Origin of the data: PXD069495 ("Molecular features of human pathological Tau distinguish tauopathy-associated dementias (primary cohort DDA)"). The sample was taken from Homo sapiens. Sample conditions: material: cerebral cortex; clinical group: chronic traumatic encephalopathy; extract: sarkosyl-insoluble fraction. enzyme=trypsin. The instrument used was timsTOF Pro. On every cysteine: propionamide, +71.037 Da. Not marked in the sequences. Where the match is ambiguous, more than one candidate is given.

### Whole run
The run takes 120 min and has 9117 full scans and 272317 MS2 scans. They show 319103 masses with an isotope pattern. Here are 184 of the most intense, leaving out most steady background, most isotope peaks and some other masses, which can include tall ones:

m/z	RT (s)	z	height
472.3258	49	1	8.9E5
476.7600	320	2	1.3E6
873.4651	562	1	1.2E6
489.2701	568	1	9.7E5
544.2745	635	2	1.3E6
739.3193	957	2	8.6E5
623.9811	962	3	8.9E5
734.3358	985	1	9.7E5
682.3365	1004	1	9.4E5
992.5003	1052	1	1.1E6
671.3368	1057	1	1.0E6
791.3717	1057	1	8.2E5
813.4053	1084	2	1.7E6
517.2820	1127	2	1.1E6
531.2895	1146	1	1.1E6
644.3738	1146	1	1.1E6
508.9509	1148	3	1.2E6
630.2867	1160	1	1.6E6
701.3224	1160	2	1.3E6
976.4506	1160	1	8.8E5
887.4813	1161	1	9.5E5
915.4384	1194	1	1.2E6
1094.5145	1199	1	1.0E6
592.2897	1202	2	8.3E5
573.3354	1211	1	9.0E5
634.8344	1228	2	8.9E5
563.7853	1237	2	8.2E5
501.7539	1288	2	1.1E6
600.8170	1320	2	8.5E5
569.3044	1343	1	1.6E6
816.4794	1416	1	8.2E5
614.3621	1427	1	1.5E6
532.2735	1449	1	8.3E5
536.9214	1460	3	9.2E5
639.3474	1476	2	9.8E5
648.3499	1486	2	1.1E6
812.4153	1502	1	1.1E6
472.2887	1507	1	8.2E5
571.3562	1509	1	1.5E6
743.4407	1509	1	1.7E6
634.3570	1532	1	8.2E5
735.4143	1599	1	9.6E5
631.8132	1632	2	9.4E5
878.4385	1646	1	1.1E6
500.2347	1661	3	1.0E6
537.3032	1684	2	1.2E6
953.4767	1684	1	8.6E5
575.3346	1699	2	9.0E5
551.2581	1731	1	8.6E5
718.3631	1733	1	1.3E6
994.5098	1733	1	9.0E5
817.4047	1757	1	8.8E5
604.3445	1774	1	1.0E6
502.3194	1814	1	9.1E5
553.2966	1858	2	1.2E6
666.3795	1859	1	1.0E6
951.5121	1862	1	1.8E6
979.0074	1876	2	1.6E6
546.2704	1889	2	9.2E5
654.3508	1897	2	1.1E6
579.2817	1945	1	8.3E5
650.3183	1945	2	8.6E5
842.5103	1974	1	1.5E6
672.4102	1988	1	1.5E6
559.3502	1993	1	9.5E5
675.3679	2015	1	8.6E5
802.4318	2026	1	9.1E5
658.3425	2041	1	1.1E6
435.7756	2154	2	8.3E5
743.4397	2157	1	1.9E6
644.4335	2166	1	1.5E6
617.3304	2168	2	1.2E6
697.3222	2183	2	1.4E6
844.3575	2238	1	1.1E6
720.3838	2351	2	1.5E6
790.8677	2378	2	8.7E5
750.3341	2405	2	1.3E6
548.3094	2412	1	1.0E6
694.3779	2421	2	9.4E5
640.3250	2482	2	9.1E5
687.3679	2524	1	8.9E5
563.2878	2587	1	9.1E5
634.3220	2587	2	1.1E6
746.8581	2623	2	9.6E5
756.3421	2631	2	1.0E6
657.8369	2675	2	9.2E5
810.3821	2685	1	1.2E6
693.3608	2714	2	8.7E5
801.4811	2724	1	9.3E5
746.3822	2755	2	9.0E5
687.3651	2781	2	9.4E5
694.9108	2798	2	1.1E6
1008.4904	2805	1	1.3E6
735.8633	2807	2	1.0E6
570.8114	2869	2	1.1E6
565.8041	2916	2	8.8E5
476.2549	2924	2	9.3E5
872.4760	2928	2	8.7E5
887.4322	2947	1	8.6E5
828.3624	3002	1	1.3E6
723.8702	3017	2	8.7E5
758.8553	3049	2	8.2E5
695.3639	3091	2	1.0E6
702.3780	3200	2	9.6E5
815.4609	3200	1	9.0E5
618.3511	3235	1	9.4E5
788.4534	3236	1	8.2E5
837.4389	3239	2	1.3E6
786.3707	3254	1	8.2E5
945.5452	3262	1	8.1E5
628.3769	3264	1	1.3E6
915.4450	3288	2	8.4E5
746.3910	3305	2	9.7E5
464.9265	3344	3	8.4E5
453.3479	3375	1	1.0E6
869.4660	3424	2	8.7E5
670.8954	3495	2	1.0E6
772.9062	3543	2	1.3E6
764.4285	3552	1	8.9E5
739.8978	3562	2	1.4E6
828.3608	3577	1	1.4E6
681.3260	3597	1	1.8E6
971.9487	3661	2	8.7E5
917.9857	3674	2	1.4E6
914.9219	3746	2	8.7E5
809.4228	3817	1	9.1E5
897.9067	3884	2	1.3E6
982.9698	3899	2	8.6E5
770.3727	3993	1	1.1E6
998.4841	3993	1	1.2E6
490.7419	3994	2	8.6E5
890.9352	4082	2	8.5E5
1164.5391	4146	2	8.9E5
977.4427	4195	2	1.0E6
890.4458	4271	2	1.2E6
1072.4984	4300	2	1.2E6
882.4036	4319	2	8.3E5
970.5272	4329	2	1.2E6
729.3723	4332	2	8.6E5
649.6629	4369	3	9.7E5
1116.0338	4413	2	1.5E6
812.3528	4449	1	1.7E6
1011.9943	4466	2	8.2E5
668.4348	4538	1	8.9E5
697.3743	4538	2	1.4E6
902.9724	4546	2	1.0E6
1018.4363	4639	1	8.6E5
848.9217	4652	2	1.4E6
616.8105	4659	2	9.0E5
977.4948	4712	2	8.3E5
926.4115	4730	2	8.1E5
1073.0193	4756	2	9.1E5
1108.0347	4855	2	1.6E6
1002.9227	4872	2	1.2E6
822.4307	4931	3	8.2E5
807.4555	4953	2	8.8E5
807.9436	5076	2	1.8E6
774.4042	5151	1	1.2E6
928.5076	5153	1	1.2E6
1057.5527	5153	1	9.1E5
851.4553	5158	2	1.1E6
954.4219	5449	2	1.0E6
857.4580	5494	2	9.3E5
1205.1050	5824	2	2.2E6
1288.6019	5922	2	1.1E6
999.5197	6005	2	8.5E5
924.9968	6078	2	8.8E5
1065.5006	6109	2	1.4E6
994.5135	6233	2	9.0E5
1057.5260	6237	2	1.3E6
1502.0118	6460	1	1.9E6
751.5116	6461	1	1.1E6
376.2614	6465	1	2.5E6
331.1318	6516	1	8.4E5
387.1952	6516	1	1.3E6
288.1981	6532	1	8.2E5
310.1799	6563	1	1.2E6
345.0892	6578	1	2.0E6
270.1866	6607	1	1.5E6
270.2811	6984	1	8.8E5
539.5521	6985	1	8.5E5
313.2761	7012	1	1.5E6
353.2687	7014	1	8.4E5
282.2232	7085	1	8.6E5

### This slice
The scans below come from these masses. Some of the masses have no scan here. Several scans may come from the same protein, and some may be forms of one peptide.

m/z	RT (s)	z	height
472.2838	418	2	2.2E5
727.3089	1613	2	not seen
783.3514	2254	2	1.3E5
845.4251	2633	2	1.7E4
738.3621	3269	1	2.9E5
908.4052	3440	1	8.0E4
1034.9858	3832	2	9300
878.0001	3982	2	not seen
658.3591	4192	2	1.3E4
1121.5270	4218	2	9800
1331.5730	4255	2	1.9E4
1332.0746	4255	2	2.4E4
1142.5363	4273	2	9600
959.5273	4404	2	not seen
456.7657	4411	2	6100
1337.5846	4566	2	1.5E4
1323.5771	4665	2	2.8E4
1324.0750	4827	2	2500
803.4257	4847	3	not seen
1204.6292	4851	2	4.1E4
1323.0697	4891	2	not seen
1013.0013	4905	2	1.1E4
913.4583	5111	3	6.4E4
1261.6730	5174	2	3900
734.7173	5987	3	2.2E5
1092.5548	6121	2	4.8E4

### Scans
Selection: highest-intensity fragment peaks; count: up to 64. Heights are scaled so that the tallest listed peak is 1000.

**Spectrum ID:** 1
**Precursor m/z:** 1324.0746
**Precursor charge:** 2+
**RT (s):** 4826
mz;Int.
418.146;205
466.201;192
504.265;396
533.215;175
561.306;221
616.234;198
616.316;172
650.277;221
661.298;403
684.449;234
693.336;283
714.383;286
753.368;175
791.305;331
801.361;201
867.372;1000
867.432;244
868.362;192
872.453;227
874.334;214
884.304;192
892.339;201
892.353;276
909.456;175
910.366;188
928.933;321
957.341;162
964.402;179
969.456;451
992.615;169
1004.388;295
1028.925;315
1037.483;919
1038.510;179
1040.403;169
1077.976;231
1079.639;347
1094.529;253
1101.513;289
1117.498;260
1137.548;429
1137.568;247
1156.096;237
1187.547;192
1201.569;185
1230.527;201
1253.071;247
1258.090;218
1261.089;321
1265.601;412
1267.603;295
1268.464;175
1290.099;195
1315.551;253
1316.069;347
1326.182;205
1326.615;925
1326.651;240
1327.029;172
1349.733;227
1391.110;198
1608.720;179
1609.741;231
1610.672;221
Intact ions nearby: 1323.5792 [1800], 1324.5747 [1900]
Best hit: ESFEGQMTEDN(deam)IEVGICNEAGFR (prob. 65%)
Source protein: Proteasome subunit alpha type-2 (PSMA2, P25787), if the peptide is right
Labelled peaks:
y6: 693.336
b7-H2O: 791.305
y7: 867.372
b8-H2O: 892.353
b8: 910.366
y9: 1037.483
y19(2+): 1077.976
y11: 1265.601
parent-NH3(2+): 1315.551
y14: 1608.720
b14: 1610.672

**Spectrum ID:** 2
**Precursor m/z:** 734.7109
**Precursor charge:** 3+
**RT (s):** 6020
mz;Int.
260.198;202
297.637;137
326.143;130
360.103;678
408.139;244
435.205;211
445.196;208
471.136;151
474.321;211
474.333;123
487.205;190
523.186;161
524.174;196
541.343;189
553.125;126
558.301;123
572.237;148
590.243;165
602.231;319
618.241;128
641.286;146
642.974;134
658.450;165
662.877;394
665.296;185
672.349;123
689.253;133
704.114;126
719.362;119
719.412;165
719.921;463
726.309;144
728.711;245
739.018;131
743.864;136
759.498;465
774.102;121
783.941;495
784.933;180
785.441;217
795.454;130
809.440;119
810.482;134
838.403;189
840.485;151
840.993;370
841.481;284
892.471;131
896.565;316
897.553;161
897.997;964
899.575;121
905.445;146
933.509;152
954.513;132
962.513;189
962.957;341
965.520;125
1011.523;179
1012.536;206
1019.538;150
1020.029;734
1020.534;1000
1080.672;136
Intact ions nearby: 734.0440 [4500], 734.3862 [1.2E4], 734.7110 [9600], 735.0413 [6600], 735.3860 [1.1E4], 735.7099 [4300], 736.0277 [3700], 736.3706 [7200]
Best hit: YN(deam)EDLELEDAIHTAILTLK (prob. 98%)
Source protein: Proteasome subunit alpha type-2 (PSMA2, P25787)
Labelled peaks:
y2: 260.198
N(deam)ED internal: 360.103
b3: 408.139
y4: 474.333
EDLE internal: 487.205
b5-H2O: 618.241
y6: 658.450
y12(2+): 662.877
y13(2+): 719.412
parent-H2O(3+): 728.711
y7: 759.498
y14(2+): 783.941
y15(2+): 840.485
y8: 896.565
y16(2+): 897.997
y17(2+): 962.513
b17-H2O(2+): 962.957
y18-NH3(2+): 1011.523
y18(2+): 1020.029
y18(2+) isotope: 1020.534
y10: 1080.672

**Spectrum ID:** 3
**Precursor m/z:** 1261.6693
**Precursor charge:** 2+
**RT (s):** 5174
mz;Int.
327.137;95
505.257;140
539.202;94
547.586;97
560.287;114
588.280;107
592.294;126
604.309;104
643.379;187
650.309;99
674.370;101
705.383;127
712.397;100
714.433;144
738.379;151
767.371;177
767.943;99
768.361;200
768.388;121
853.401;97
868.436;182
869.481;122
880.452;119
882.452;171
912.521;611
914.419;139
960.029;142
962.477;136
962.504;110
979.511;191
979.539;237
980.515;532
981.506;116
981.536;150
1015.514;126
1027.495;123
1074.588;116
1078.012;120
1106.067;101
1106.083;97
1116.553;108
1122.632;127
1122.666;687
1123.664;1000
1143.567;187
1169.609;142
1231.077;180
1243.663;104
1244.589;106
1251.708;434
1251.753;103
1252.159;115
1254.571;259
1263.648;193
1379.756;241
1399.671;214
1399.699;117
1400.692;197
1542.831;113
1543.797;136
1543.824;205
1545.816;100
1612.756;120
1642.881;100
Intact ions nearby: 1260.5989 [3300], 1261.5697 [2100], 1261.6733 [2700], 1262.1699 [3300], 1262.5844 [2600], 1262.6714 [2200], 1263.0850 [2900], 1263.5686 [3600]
Best hit: LAQQYYLVYQ(deam)EPIPTAQLVQR (prob. 20%); alternatively LAQQYYLVYQEPIPTAQLVQR selected as M+1 (prob. 5%)
Source protein: Proteasome subunit alpha type-2 (PSMA2, P25787), if the peptide is right
Labelled peaks (best match):
b5: 604.309
y5: 643.379
y6: 714.433
b6: 767.371
y15-H2O(2+): 869.481
b7: 880.452
y8: 912.521
y16(2+): 960.029
b8-NH3: 962.504
b8: 979.511
y10: 1122.666
y19(2+): 1169.609
y11: 1251.708
b11: 1400.692
y13: 1543.824
y14: 1642.881

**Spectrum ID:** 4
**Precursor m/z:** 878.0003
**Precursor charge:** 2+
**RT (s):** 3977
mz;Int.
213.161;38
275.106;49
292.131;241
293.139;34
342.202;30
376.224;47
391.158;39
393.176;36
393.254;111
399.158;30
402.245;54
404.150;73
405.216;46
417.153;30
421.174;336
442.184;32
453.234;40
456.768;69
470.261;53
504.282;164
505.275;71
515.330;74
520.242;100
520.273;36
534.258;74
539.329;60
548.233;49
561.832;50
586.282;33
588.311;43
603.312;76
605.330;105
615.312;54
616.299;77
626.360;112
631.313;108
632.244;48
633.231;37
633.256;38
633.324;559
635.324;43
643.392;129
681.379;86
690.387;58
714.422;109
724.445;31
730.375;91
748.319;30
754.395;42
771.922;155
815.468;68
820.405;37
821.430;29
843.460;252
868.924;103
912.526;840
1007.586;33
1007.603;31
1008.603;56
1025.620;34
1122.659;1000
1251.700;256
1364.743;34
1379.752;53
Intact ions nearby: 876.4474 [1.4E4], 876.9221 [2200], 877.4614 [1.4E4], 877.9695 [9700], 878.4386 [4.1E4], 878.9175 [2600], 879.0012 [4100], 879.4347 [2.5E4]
Best hit: LVYQEPIPTAQLVQR (prob. 99%)
Source protein: Proteasome subunit alpha type-2 (PSMA2, P25787)
Labelled peaks:
b2: 213.161
YQ internal: 292.131
b3: 376.224
y3: 402.245
YQE internal: 421.174
y8(2+): 456.768
b4: 504.282
y4: 515.330
VYQE internal: 520.242
y10(2+): 561.832
a5: 605.330
b5-H2O: 615.312
b5-NH3: 616.299
y11(2+): 626.360
b5: 633.324
y5: 643.392
y12-H2O(2+): 681.379
y12(2+): 690.387
y6: 714.422
b6: 730.375
y13(2+): 771.922
y7: 815.468
b7: 843.460
y8: 912.526
y9-H2O: 1007.603
y9: 1025.620
y10: 1122.659
y11: 1251.700
y12: 1379.752

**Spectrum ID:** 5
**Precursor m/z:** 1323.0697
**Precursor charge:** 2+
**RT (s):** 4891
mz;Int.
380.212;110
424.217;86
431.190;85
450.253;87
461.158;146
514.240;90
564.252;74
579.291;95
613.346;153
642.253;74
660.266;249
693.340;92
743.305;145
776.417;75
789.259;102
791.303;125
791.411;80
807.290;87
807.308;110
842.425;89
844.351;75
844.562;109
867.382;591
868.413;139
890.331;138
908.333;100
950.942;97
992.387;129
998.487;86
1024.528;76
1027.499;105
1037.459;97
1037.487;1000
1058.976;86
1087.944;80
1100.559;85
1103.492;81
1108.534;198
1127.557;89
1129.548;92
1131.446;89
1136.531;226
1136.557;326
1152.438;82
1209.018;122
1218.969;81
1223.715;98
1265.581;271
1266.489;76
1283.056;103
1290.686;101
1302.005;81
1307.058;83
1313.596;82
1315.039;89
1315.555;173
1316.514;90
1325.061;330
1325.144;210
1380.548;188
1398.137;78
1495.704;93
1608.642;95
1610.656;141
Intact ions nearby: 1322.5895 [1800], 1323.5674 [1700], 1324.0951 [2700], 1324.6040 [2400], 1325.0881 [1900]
Best hit: ESFEGQM(ox)TEDN(-nh3)IEVGICNEAGFR (prob. 35%)
Source protein: Proteasome subunit alpha type-2 (PSMA2, P25787), if the peptide is right
Labelled peaks:
y4: 450.253
y5: 579.291
b6-H2O: 660.266
y6: 693.340
y7: 867.382
y9: 1037.487
y10: 1136.557
b14: 1608.642

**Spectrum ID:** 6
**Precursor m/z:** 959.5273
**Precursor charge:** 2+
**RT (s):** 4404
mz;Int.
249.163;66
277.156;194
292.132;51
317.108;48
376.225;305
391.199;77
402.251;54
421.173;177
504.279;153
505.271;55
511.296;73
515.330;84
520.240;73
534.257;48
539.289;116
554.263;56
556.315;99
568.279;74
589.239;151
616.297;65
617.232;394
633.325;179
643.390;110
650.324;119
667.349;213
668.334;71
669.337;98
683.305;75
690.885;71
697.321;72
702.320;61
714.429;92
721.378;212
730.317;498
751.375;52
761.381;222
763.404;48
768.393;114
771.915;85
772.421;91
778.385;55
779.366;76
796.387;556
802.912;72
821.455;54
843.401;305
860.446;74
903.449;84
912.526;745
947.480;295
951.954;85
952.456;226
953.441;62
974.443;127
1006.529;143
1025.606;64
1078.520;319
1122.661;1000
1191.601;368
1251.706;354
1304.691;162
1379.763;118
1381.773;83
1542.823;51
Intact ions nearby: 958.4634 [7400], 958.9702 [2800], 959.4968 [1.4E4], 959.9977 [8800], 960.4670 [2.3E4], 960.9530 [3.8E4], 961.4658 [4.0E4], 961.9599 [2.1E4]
Relative to scan 4, the neutral mass is about 163.05 Da heavier. Shared peaks include that scan's y5, y6, y8, y9, y10, y11, y12 and y13(2+). Moved by the same mass: that scan's b2 to 376.225 (b3 here), b3 to 539.289 (b4 here), b4 to 667.349 (b5 here), b5 to 796.387 (b6 here), b7 to 1006.529 (b8 here).
Best hit: YLVYQEPIPTAQLVQR (prob. 99%)
Source protein: Proteasome subunit alpha type-2 (PSMA2, P25787)
Labelled peaks:
a2: 249.163
b2: 277.156
YQ internal: 292.132
b3: 376.225
VYQ internal: 391.199
y3: 402.251
YQE internal: 421.173
LVYQ internal: 504.279
a4: 511.296
y4: 515.330
VYQE internal: 520.240
b4: 539.289
y5: 643.390
b5-NH3: 650.324
b5: 667.349
y6: 714.429
y13-NH3(2+): 763.404
a6: 768.393
y13(2+): 771.915
y13(2+) isotope: 772.421
b6-H2O: 778.385
b6-NH3: 779.366
b6: 796.387
y14(2+): 821.455
y8: 912.526
b8: 1006.529
y9: 1025.606
y10: 1122.661
y11: 1251.706
y12: 1379.763
y13: 1542.823

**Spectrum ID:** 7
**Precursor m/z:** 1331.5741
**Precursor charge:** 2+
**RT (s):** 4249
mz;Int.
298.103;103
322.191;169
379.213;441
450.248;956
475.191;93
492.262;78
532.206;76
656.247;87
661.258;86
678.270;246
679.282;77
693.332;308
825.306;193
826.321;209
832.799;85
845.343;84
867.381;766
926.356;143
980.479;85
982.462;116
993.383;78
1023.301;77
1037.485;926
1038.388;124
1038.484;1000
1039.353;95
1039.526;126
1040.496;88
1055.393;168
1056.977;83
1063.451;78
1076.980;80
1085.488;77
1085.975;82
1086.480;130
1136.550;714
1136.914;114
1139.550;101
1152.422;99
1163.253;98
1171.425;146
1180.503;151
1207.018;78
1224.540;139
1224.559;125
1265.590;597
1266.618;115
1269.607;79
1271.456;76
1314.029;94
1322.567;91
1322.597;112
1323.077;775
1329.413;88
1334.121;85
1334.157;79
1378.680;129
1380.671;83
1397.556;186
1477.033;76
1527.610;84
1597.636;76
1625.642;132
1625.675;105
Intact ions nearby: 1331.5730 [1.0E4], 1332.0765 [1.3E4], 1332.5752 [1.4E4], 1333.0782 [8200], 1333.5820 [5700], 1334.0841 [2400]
Best hit: ESFEGQM(ox)TEDNIEVGICNEAGFR (prob. 99%)
Source protein: Proteasome subunit alpha type-2 (PSMA2, P25787)
Labelled peaks:
y2: 322.191
y3: 379.213
y4: 450.248
b4-H2O: 475.191
b5-H2O: 532.206
b6-NH3: 661.258
b6: 678.270
y6: 693.332
b7: 825.306
y7: 867.381
b8: 926.356
y8: 980.479
y9: 1037.485
b9-NH3: 1038.388
y9 isotope: 1038.484
b9: 1055.393
y18(2+): 1056.977
y19-NH3(2+): 1076.980
y19(2+): 1085.488
y10: 1136.550
b10-H2O: 1152.422
y11: 1265.590
parent-H2O(2+): 1322.567
parent-NH3(2+): 1323.077
y12: 1378.680
b12: 1397.556
b14: 1625.675

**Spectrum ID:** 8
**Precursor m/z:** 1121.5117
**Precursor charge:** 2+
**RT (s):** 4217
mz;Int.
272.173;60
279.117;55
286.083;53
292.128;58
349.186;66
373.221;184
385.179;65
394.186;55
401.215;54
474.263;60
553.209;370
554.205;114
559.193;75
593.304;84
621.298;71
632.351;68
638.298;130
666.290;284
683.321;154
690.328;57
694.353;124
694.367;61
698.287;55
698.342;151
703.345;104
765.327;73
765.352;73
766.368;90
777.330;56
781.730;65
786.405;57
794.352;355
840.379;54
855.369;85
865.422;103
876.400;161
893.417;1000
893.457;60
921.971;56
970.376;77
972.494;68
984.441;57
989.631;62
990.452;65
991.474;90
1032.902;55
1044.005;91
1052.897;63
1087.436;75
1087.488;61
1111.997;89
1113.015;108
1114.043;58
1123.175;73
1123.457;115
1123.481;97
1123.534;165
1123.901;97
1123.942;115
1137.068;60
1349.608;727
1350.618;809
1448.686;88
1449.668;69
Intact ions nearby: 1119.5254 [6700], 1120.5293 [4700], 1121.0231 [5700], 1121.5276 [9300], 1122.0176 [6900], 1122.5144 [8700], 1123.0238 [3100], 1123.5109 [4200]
Best hit: SCQYLQVPQDEWTGYTPR (prob. 99%)
Source protein: Disks large-associated protein 1 (DLGAP1, O14490)
Labelled peaks:
y2: 272.173
QY internal: 292.128
y3: 373.221
b4: 553.209
y5: 593.304
a5: 638.298
b5: 666.290
y6: 694.353
b6-NH3: 777.330
b6: 794.352
a7: 865.422
b7-NH3: 876.400
b7: 893.417
y8-H2O: 991.474
parent-NH3(2+): 1113.015
y11: 1349.608
y11 isotope: 1350.618
y12: 1448.686

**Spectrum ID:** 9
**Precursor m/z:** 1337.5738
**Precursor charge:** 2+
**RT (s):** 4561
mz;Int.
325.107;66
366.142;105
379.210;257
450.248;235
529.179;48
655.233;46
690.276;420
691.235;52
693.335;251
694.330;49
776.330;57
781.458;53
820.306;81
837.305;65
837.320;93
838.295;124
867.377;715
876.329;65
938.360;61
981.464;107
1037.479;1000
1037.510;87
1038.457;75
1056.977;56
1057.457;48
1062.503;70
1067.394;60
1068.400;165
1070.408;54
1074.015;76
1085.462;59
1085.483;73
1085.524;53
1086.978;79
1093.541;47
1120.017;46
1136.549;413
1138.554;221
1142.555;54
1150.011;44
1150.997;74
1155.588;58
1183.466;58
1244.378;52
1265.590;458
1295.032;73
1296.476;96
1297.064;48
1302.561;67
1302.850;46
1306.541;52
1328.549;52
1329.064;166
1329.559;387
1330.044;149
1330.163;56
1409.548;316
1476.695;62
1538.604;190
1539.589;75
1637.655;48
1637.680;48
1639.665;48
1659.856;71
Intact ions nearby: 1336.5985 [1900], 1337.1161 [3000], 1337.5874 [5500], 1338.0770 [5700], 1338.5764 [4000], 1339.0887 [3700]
Compared with scan 7, this peptide measures about 12.00 Da heavier. Recurring here: scan 7's y3, y4, y6, y7, y9, y10 and y11. Shifted by that mass: scan 7's b7 to 837.305, b8 to 938.360, b9 to 1067.394, b12 to 1409.548, b14 to 1637.655.
Best hit: (fo)-ESFEGQMTEDNIEVGICNEAGFR (prob. 60%); alternatively ES(fo)FEGQMTEDNIEVGICNEAGFR (prob. 10%)
These differ only in where the modification sits.
Source protein: Proteasome subunit alpha type-2 (PSMA2, P25787), if the peptide is right
Labelled peaks (best match):
y3: 379.210
y4: 450.248
y6: 693.335
b7: 837.305
y7: 867.377
b8: 938.360
y9: 1037.479
b9: 1067.394
y10: 1136.549
y11: 1265.590
b11: 1296.476
parent-H2O(2+): 1328.549
parent-NH3(2+): 1329.064
parent-NH3(2+) isotope: 1329.559
b12: 1409.548
b13: 1538.604
b14: 1637.655

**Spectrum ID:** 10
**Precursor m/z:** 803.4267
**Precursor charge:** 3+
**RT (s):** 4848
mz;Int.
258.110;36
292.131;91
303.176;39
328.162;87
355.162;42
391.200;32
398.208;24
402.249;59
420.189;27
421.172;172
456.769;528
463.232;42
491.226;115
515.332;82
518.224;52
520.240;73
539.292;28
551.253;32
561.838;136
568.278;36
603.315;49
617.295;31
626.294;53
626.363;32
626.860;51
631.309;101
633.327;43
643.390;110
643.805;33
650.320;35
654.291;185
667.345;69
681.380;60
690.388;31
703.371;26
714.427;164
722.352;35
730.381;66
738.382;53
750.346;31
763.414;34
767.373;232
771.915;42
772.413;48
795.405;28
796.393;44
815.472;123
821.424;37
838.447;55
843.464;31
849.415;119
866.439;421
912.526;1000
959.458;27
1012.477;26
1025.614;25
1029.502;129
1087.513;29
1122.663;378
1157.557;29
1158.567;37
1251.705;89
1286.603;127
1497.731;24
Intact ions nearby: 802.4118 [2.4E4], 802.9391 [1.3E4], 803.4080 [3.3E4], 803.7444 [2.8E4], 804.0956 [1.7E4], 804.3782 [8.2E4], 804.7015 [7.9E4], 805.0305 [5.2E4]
Relative to scan 6, this peptide measures about 490.22 Da heavier. Recurring here: that scan's y4, y5, y6, y8, y9, y10, y11 and y13(2+). Shifted by that mass: scan 6's b2 to 767.373 (b6 here), b3 to 866.439 (b7 here), b4 to 1029.502 (b8 here), b5 to 1157.557 (b9 here), b6 to 1286.603 (b10 here).
Best hit: AQQYYLVYQEPIPTAQLVQR (prob. 99%)
Source protein: Proteasome subunit alpha type-2 (PSMA2, P25787)
Labelled peaks:
QE internal: 258.110
QY internal: 292.131
y2: 303.176
b3: 328.162
QEP internal: 355.162
VYQ internal: 391.200
y3: 402.249
QQY internal: 420.189
YQE internal: 421.172
y8(2+): 456.769
a4: 463.232
b4: 491.226
y4: 515.332
YQEP internal: 518.224
VYQE internal: 520.240
y10(2+): 561.838
QYYL internal: 568.278
a5: 626.294
y11(2+): 626.363
y5: 643.390
b5: 654.291
y12-H2O(2+): 681.380
y12(2+): 690.388
y6: 714.427
b6-NH3: 750.346
y13-NH3(2+): 763.414
b6: 767.373
y13(2+): 771.915
y13(2+) isotope: 772.413
y7: 815.472
a7: 838.447
b7-NH3: 849.415
b7: 866.439
y8: 912.526
b8-NH3: 1012.477
y9: 1025.614
b8: 1029.502
y10: 1122.663
b9: 1157.557
b9 isotope: 1158.567
y11: 1251.705
b10: 1286.603

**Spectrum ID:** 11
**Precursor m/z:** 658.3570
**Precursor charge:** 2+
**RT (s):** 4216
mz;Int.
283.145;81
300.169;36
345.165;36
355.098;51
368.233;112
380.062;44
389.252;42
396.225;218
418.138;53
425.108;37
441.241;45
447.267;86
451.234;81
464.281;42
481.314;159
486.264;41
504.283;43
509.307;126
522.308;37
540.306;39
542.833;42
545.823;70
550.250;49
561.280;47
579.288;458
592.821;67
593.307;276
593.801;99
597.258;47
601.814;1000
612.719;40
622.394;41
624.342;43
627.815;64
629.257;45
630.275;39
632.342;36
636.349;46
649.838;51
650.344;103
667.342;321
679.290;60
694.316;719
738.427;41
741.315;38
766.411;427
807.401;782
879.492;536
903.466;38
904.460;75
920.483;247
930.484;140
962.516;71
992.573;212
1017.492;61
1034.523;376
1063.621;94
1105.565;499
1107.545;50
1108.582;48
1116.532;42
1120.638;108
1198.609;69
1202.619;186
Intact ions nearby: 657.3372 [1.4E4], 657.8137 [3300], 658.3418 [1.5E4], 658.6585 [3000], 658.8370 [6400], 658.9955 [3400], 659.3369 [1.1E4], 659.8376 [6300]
Best hit: IPANLLDQFER (prob. 99%)
Source protein: Disks large-associated protein 1 (DLGAP1, O14490)
Labelled peaks:
b4: 396.225
y3: 451.234
a5: 481.314
b5: 509.307
y4-H2O: 561.280
y4: 579.288
y10(2+): 601.814
b6: 622.394
parent-NH3(2+): 649.838
y5: 694.316
y6: 807.401
y7-NH3: 903.466
y7: 920.483
y8-NH3: 1017.492
y8: 1034.523
y9: 1105.565
y10: 1202.619

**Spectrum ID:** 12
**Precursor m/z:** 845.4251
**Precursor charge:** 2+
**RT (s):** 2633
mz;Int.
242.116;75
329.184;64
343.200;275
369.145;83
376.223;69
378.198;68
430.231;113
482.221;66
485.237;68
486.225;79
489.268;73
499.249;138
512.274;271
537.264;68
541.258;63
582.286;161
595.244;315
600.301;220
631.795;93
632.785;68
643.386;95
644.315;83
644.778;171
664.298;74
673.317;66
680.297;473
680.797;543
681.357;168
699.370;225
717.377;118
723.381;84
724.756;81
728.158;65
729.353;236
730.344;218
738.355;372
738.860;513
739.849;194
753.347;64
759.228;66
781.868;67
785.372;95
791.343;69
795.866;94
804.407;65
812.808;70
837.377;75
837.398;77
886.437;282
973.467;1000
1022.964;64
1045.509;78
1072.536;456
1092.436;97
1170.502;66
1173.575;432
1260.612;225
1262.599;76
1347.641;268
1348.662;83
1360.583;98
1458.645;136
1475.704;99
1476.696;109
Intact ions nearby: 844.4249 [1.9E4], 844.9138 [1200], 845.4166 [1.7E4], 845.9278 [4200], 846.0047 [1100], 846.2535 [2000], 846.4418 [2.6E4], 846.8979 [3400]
Best hit: TIQSSTVSSCITTYK (prob. 99%)
Source protein: Disks large-associated protein 1 (DLGAP1, O14490)
Labelled peaks:
IQS internal: 329.184
b3: 343.200
b4: 430.231
b5-H2O: 499.249
y4: 512.274
b6-H2O: 600.301
b7-H2O: 699.370
b7: 717.377
y13-H2O(2+): 729.353
y13(2+): 738.355
y13(2+) isotope: 738.860
b8: 804.407
y7: 886.437
y8: 973.467
y9: 1072.536
y10: 1173.575
y11: 1260.612
b12-NH3: 1262.599
y12: 1347.641
y13: 1475.704
y13 isotope: 1476.696

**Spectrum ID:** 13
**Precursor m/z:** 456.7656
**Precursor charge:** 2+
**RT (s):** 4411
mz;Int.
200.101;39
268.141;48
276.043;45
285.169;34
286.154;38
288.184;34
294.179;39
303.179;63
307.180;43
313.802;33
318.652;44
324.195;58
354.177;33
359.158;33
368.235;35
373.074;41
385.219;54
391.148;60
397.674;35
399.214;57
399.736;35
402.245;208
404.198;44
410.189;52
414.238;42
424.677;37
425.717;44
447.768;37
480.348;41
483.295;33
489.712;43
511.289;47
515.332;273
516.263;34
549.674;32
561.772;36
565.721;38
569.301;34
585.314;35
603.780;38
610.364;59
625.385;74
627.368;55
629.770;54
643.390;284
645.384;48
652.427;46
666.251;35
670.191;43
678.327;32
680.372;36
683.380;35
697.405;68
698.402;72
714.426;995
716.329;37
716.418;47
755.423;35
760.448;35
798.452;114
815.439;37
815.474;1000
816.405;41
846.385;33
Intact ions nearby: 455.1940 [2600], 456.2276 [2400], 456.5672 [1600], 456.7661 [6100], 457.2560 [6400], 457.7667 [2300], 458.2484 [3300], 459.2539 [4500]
Compared with scan 4, the neutral mass is about 842.47 Da lighter. Recurring here: that scan's y3, y4, y5, y6 and y7.
Best hit: PTAQLVQR (prob. 99%)
Source protein: Proteasome subunit alpha type-2 (PSMA2, P25787)
Labelled peaks:
y2-H2O: 285.169
y2-NH3: 286.154
y2: 303.179
y3-NH3: 385.219
y3: 402.245
TAQL internal: 414.238
parent-H2O(2+): 447.768
a5: 483.295
b5: 511.289
y4: 515.332
b6: 610.364
y5: 643.390
y6-NH3: 697.405
y6: 714.426
y7-NH3: 798.452
y7: 815.474

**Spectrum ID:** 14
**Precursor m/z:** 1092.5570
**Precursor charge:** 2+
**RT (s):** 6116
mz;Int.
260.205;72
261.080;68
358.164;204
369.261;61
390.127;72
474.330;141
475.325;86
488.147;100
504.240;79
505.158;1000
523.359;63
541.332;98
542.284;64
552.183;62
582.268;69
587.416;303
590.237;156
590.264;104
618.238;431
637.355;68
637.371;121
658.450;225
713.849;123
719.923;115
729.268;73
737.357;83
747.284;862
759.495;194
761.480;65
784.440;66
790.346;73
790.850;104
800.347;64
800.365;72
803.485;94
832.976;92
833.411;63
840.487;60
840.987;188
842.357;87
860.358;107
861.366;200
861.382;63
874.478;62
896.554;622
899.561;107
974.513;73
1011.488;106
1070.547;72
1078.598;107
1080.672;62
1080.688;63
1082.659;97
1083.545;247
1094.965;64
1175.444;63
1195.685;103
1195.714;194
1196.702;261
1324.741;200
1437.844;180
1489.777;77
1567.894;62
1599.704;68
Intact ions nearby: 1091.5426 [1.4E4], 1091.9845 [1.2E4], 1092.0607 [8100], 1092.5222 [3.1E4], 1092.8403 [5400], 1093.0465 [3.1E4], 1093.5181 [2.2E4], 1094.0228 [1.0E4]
Relative to scan 2, the neutral mass is about 18.01 Da lighter. The peaks in common include scan 2's y4, y6, y7, y8, y10 and y15(2+). Moved by the same mass: scan 2's b3 to 390.127.
Best hit: YN(-nh3)EDLELEDAIHTAILTLK (prob. 70%)
Source protein: Proteasome subunit alpha type-2 (PSMA2, P25787), if the peptide is right
Labelled peaks:
EDL internal: 358.164
b3: 390.127
y4: 474.330
b4: 505.158
y5: 587.416
b5: 618.238
y6: 658.450
b6-H2O: 729.268
b6: 747.284
y7: 759.495
b14-H2O(2+): 790.346
b14-NH3(2+): 790.850
y15(2+): 840.487
b7-H2O: 842.357
b7: 860.358
y8: 896.554
y10: 1080.672
parent-H2O(2+): 1083.545
y11: 1195.714
y12: 1324.741
y13: 1437.844

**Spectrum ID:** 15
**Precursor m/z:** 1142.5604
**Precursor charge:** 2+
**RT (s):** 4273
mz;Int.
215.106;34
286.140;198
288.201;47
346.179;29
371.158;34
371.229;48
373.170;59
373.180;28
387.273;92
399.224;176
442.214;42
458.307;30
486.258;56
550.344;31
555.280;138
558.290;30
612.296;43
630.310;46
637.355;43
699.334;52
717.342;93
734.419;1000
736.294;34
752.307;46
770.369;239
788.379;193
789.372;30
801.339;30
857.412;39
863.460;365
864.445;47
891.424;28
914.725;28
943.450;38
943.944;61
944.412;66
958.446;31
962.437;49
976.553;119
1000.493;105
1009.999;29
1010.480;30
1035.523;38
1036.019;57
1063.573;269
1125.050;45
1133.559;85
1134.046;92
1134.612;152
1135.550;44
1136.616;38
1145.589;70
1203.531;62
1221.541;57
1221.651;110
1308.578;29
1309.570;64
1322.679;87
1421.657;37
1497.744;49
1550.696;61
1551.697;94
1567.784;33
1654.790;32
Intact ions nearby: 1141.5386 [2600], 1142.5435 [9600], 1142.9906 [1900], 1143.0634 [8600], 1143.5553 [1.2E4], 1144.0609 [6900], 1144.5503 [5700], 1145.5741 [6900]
Best hit: DVALSSGSACTSASLEPSYVLR (prob. 99%)
Source protein: Cysteine desulfurase (NFS1, Q9Y697)
Labelled peaks:
b2: 215.106
b3: 286.140
y2: 288.201
a4: 371.229
y3: 387.273
b4: 399.224
b5: 486.258
y4: 550.344
b6-H2O: 555.280
b7-H2O: 612.296
b7: 630.310
y5: 637.355
b8-H2O: 699.334
b8: 717.342
y6: 734.419
b9-H2O: 770.369
b9: 788.379
y7: 863.460
y17-NH3(2+): 891.424
y18(2+): 943.450
y18(2+) isotope: 943.944
b10-H2O: 944.412
b10: 962.437
y8: 976.553
y20(2+): 1035.523
y20(2+) isotope: 1036.019
y9: 1063.573
parent-H2O(2+): 1133.559
parent-NH3(2+): 1134.046
y10: 1134.612
b13-H2O: 1203.531
b13: 1221.541
y11: 1221.651
b14: 1308.578
y12: 1322.679
b15: 1421.657
b16: 1550.696
b16 isotope: 1551.697
y14: 1567.784
y15: 1654.790

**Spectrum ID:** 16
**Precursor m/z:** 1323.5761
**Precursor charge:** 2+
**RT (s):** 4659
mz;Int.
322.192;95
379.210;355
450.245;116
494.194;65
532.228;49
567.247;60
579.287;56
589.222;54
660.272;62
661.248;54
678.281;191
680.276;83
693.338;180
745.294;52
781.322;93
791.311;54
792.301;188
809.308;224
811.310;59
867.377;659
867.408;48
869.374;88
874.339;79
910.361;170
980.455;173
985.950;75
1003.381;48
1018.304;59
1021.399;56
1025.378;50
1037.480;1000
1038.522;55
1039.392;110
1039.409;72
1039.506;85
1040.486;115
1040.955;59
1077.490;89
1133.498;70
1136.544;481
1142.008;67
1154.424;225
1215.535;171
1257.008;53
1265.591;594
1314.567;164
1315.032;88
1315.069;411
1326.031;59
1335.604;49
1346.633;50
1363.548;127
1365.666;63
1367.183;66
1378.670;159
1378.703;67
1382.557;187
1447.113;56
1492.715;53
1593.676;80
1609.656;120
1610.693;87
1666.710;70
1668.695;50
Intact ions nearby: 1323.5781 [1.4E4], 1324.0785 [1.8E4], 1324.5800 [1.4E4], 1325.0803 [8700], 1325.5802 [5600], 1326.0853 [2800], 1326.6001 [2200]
Compared with scan 7, this peptide measures about 16.00 Da lighter. Shared peaks include that scan's y3, y4, y6, y7, y9, y10, y11 and y12. Shifted by that mass, divided by the ion's charge: scan 7's b7 to 809.308, b8 to 910.361, b9 to 1039.409, b14 to 1609.656, y19(2+) to 1077.490.
Best hit: ESFEGQMTEDNIEVGICNEAGFR (prob. 99%)
Source protein: Proteasome subunit alpha type-2 (PSMA2, P25787)
Labelled peaks:
y2: 322.192
y3: 379.210
y4: 450.245
y5: 579.287
b6-H2O: 660.272
b6-NH3: 661.248
b6: 678.281
y6: 693.338
a7: 781.322
b7-H2O: 791.311
b7-NH3: 792.301
b7: 809.308
y7: 867.377
b8: 910.361
y8: 980.455
b9-H2O: 1021.399
y9: 1037.480
b9: 1039.409
y19(2+): 1077.490
y20-NH3(2+): 1133.498
y10: 1136.544
y20(2+): 1142.008
b10: 1154.424
y21(2+): 1215.535
y11: 1265.591
parent-H2O(2+): 1314.567
parent-NH3(2+): 1315.069
b12-H2O: 1363.548
y12: 1378.670
y13: 1492.715
b14: 1609.656
b15: 1666.710

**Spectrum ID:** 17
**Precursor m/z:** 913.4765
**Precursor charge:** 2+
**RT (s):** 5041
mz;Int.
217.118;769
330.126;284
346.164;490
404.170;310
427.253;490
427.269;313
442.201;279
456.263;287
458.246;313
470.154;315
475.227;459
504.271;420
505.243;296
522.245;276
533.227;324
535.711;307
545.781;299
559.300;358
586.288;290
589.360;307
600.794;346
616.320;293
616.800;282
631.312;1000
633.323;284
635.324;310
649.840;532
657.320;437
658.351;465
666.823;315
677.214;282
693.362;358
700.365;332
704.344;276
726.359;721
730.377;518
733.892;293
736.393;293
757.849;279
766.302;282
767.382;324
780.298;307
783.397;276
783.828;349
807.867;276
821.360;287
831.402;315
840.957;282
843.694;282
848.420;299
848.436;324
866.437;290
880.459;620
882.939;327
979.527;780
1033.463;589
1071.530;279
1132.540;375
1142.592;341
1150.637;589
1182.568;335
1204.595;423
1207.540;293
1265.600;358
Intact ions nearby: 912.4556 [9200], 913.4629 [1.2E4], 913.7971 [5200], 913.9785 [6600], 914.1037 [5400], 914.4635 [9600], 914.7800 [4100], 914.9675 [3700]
Best hit: LAQQYYLVYQEPIPT (prob. 85%)
Source protein: Proteasome subunit alpha type-2 (PSMA2, P25787)
Labelled peaks:
y2: 217.118
y4: 427.253
b6: 767.382
b7: 880.459
b8: 979.527
b9: 1142.592

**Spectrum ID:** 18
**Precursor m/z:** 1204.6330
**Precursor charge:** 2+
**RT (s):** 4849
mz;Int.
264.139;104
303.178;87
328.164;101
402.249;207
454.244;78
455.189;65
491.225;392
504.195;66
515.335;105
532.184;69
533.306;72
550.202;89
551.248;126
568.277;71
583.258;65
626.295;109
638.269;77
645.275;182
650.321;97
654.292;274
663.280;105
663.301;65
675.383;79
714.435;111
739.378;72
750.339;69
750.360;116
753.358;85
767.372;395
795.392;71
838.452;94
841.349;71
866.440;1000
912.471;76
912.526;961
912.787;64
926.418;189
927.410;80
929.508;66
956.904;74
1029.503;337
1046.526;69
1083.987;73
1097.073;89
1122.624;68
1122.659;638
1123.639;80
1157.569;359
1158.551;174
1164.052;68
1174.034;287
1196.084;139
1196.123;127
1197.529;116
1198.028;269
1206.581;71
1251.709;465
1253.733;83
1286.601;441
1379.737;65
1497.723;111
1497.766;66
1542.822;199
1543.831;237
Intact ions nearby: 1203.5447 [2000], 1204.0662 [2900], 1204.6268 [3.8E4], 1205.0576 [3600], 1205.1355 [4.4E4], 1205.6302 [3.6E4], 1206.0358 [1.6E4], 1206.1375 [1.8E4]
Same neutral mass as scan 10, in a different charge state and at about the same time. Recurring here: that scan's b10, y2, y3, y4, y6, y8, y10 and y11.
Best hit: AQQYYLVYQEPIPTAQLVQR (prob. 99%)
Source protein: Proteasome subunit alpha type-2 (PSMA2, P25787)
Labelled peaks:
y2: 303.178
b3: 328.164
y3: 402.249
QYY internal: 455.189
b4: 491.225
y4: 515.335
QYYL internal: 568.277
a5: 626.295
b5: 654.292
y6: 714.435
a6: 739.378
b6-NH3: 750.339
b6: 767.372
a7: 838.452
b7: 866.440
y8: 912.526
b8: 1029.503
y10: 1122.659
b9: 1157.569
parent-NH3(2+): 1196.123
y11: 1251.709
b10: 1286.601
y12: 1379.737
y13: 1542.822
y13 isotope: 1543.831

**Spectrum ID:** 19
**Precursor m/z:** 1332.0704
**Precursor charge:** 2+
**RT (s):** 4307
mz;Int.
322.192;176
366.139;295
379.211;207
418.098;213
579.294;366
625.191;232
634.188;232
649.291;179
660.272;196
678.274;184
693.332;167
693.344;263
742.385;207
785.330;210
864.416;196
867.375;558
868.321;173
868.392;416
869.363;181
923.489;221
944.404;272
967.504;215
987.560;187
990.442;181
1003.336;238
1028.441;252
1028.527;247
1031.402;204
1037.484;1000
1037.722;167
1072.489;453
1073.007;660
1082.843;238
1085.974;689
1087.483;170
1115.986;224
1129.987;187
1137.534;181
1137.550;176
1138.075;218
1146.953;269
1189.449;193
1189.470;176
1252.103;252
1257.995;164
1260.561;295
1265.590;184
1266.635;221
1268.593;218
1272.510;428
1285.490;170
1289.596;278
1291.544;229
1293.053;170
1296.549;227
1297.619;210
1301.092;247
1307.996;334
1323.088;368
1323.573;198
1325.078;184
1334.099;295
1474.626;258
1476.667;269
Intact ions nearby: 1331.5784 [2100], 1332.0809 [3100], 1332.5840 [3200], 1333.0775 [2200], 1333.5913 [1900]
Compared with scan 7, the neutral mass is about 0.99 Da heavier. The peaks in common include scan 7's b6, y2, y3, y6, y7, y9 and y11. Shifted by that mass, divided by the ion's charge: scan 7's y19(2+) to 1085.974.
Best hit: ESFEGQM(ox)TEDN(deam)IEVGICNEAGFR (prob. 55%); alternatively ESFEGQM(ox)TEDNIEVGICNEAGFR selected as M+1 (prob. 15%)
Deamidation and a 13C precursor both add about 1 Da.
Source protein: Proteasome subunit alpha type-2 (PSMA2, P25787), if the peptide is right
Labelled peaks (best match):
y2: 322.192
y3: 379.211
y5: 579.294
b6-H2O: 660.272
b6: 678.274
y6: 693.332
y7: 867.375
y9: 1037.484
y19(2+): 1085.974
y11: 1265.590
parent-NH3(2+): 1323.573
y13-NH3: 1476.667

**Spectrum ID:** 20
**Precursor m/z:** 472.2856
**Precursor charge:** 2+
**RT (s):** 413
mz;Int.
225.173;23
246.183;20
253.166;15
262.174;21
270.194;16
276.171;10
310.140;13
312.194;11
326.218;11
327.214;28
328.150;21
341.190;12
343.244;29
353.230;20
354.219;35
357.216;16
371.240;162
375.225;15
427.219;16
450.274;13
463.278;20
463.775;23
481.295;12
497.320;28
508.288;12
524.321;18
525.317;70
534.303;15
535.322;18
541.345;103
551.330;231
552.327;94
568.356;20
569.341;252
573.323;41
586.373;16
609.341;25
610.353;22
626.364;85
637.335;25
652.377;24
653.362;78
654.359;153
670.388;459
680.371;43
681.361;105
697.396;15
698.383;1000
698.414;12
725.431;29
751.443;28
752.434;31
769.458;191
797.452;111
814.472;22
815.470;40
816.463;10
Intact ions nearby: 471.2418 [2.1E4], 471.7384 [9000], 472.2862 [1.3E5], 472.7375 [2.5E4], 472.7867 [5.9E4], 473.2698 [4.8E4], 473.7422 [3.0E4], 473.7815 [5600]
Best hit: RLTPTEVK (prob. 99%)
Source protein: Proteasome subunit alpha type-2 (PSMA2, P25787)
Labelled peaks:
y2: 246.183
b2-NH3: 253.166
b2: 270.194
b5-H2O(2+): 276.171
PTE-H2O internal: 310.140
LTP internal: 312.194
PTE internal: 328.150
a3: 343.244
b3-H2O: 353.230
y3-H2O: 357.216
b3: 371.240
y3: 375.225
PTEV internal: 427.219
parent-H2O(2+): 463.278
parent-NH3(2+): 463.775
a5: 541.345
b5-H2O: 551.330
b5: 569.341
y5: 573.323
a6: 670.388
b6-H2O: 680.371
b6-NH3: 681.361
b6: 698.383
a7: 769.458
b7: 797.452

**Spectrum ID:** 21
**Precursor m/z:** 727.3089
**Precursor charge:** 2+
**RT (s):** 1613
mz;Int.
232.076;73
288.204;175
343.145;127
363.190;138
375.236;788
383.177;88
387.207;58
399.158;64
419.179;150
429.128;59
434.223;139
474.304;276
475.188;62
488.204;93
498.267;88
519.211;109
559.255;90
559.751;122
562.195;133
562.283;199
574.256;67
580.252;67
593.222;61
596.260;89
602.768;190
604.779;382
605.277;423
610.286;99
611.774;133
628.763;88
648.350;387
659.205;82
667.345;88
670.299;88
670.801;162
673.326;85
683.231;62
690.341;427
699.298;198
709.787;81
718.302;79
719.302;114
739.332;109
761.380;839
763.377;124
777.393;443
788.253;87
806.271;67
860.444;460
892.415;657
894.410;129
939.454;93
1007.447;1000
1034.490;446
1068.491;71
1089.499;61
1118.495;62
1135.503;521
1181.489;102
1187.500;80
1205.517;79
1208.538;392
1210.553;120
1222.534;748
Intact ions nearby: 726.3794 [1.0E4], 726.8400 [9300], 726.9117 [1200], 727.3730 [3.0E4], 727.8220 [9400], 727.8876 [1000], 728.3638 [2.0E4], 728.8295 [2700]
Best hit: GCSQDDECVSLR (prob. 99%)
Source protein: Disks large-associated protein 1 (DLGAP1, O14490)
Labelled peaks:
b2: 232.076
y2: 288.204
y3: 375.236
y4: 474.304
y9-H2O(2+): 559.255
b5: 562.195
y10-H2O(2+): 602.768
y10(2+): 611.774
y5: 648.350
b6-H2O: 659.205
parent-H2O(2+): 718.302
y6: 777.393
b7-H2O: 788.253
b7: 806.271
y7: 892.415
y8: 1007.447
y9: 1135.503
y10-NH3: 1205.517
y10: 1222.534

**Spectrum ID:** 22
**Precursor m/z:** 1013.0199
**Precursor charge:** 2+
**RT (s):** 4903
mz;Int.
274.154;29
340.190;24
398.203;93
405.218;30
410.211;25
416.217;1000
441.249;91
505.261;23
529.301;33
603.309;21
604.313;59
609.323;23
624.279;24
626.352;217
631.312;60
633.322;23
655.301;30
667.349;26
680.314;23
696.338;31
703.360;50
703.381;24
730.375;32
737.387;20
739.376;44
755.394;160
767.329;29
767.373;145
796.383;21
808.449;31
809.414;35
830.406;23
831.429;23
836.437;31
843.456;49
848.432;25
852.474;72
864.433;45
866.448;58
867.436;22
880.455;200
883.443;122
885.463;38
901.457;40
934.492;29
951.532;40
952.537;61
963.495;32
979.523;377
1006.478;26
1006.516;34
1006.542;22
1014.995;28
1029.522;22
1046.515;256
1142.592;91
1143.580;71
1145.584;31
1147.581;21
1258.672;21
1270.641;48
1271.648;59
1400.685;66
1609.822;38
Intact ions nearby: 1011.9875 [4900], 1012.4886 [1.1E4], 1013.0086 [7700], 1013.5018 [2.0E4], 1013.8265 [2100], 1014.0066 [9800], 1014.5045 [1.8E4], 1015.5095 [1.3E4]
Compared with scan 17, this peptide measures about 199.09 Da heavier. Shared peaks include scan 17's b6, b7, b8 and b9. Moved by the same mass: scan 17's y4 to 626.352 (y6 here).
Best hit: LAQQYYLVYQEPIPTAQ (prob. 99%)
Source protein: Proteasome subunit alpha type-2 (PSMA2, P25787)
Labelled peaks:
y4-H2O: 398.203
y4: 416.217
b4: 441.249
y5: 529.301
b5: 604.313
y6-NH3: 609.323
y6: 626.352
y7-H2O: 737.387
a6: 739.376
y7: 755.394
b6: 767.373
b7: 880.455
y8: 883.443
a8: 951.532
b8: 979.523
y9: 1046.515
b9: 1142.592
y10: 1145.584
y11: 1258.672
b10: 1270.641
b10 isotope: 1271.648
b13: 1609.822

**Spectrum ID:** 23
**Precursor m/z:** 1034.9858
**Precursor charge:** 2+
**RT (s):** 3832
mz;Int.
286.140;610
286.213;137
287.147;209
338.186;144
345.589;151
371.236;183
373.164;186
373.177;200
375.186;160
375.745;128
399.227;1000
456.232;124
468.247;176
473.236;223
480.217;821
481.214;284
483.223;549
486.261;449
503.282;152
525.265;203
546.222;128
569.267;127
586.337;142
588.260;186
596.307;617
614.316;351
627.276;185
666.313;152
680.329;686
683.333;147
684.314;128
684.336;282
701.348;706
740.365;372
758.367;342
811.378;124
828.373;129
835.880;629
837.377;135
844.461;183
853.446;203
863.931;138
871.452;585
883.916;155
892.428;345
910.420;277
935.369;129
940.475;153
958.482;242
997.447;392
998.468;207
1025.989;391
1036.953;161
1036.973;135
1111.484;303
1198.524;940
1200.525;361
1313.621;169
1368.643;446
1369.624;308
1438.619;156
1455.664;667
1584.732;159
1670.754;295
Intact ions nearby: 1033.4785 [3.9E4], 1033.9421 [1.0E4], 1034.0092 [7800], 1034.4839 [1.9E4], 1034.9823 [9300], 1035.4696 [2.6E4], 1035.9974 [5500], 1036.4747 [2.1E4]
Best hit: GDIISQSGLSNSTESLDSMK (prob. 99%)
Source protein: Disks large-associated protein 1 (DLGAP1, O14490)
Labelled peaks:
b3: 286.140
b4: 399.227
b5-H2O: 468.247
y4: 480.217
b5: 486.261
b6-H2O: 596.307
b6: 614.316
y6: 680.329
b7-H2O: 683.333
b7-NH3: 684.314
b7: 701.348
b8-H2O: 740.365
b8: 758.367
y16(2+): 835.880
b9-H2O: 853.446
b9: 871.452
y17-NH3(2+): 883.916
y17(2+): 892.428
y8: 910.420
b10-H2O: 940.475
b10: 958.482
y9: 997.447
parent-H2O(2+): 1025.989
y10: 1111.484
y11: 1198.524
y13: 1368.643
y14-NH3: 1438.619
y14: 1455.664
y16: 1670.754

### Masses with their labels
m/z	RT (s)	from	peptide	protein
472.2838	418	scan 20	RLTPTEVK	PSMA2
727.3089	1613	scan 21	GCSQDDECVSLR	DLGAP1
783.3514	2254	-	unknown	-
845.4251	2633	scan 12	TIQSSTVSSCITTYK	DLGAP1
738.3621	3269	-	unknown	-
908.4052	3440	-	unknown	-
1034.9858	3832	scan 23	GDIISQSGLSNSTESLDSMK	DLGAP1
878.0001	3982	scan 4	LVYQEPIPTAQLVQR	PSMA2
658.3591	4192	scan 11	IPANLLDQFER	DLGAP1
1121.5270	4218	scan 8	SCQYLQVPQDEWTGYTPR	DLGAP1
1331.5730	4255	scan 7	ESFEGQM(ox)TEDNIEVGICNEAGFR	PSMA2
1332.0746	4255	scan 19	ESFEGQM(ox)TEDN(deam)IEVGICNEAGFR (uncertain)	PSMA2, if the peptide is right
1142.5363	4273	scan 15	DVALSSGSACTSASLEPSYVLR	NFS1
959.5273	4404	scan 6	YLVYQEPIPTAQLVQR	PSMA2
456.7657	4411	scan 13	PTAQLVQR	PSMA2
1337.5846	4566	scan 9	(fo)-ESFEGQMTEDNIEVGICNEAGFR (uncertain)	PSMA2, if the peptide is right
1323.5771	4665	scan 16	ESFEGQMTEDNIEVGICNEAGFR	PSMA2
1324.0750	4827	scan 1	ESFEGQMTEDN(deam)IEVGICNEAGFR (uncertain)	PSMA2, if the peptide is right
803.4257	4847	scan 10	AQQYYLVYQEPIPTAQLVQR	PSMA2
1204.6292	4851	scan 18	AQQYYLVYQEPIPTAQLVQR	PSMA2
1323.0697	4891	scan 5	ESFEGQM(ox)TEDN(-nh3)IEVGICNEAGFR (only a guess)	PSMA2, if the peptide is right
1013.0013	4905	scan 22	LAQQYYLVYQEPIPTAQ	PSMA2
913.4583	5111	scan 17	LAQQYYLVYQEPIPT	PSMA2
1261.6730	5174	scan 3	LAQQYYLVYQ(deam)EPIPTAQLVQR (only a guess)	PSMA2, if the peptide is right
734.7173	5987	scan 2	YN(deam)EDLELEDAIHTAILTLK	PSMA2
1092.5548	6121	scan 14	YN(-nh3)EDLELEDAIHTAILTLK (uncertain)	PSMA2, if the peptide is right

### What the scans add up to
- Scans 2, 4, 6, 7, 10, 13, 16, 17, 18, 20 and 22: 9 peptides of Proteasome subunit alpha type-2 (PSMA2, P25787). These scans cover residues 93-113 and 178-227 of its 234 residues. Scans 1, 3, 5, 9, 14 and 19 may belong here too.
- Scans 8, 11, 12, 21 and 23: 5 peptides of Disks large-associated protein 1 (DLGAP1, O14490). These scans cover residues 99-109, 314-331, 501-512, 525-539 and 578-597 of its 977 residues.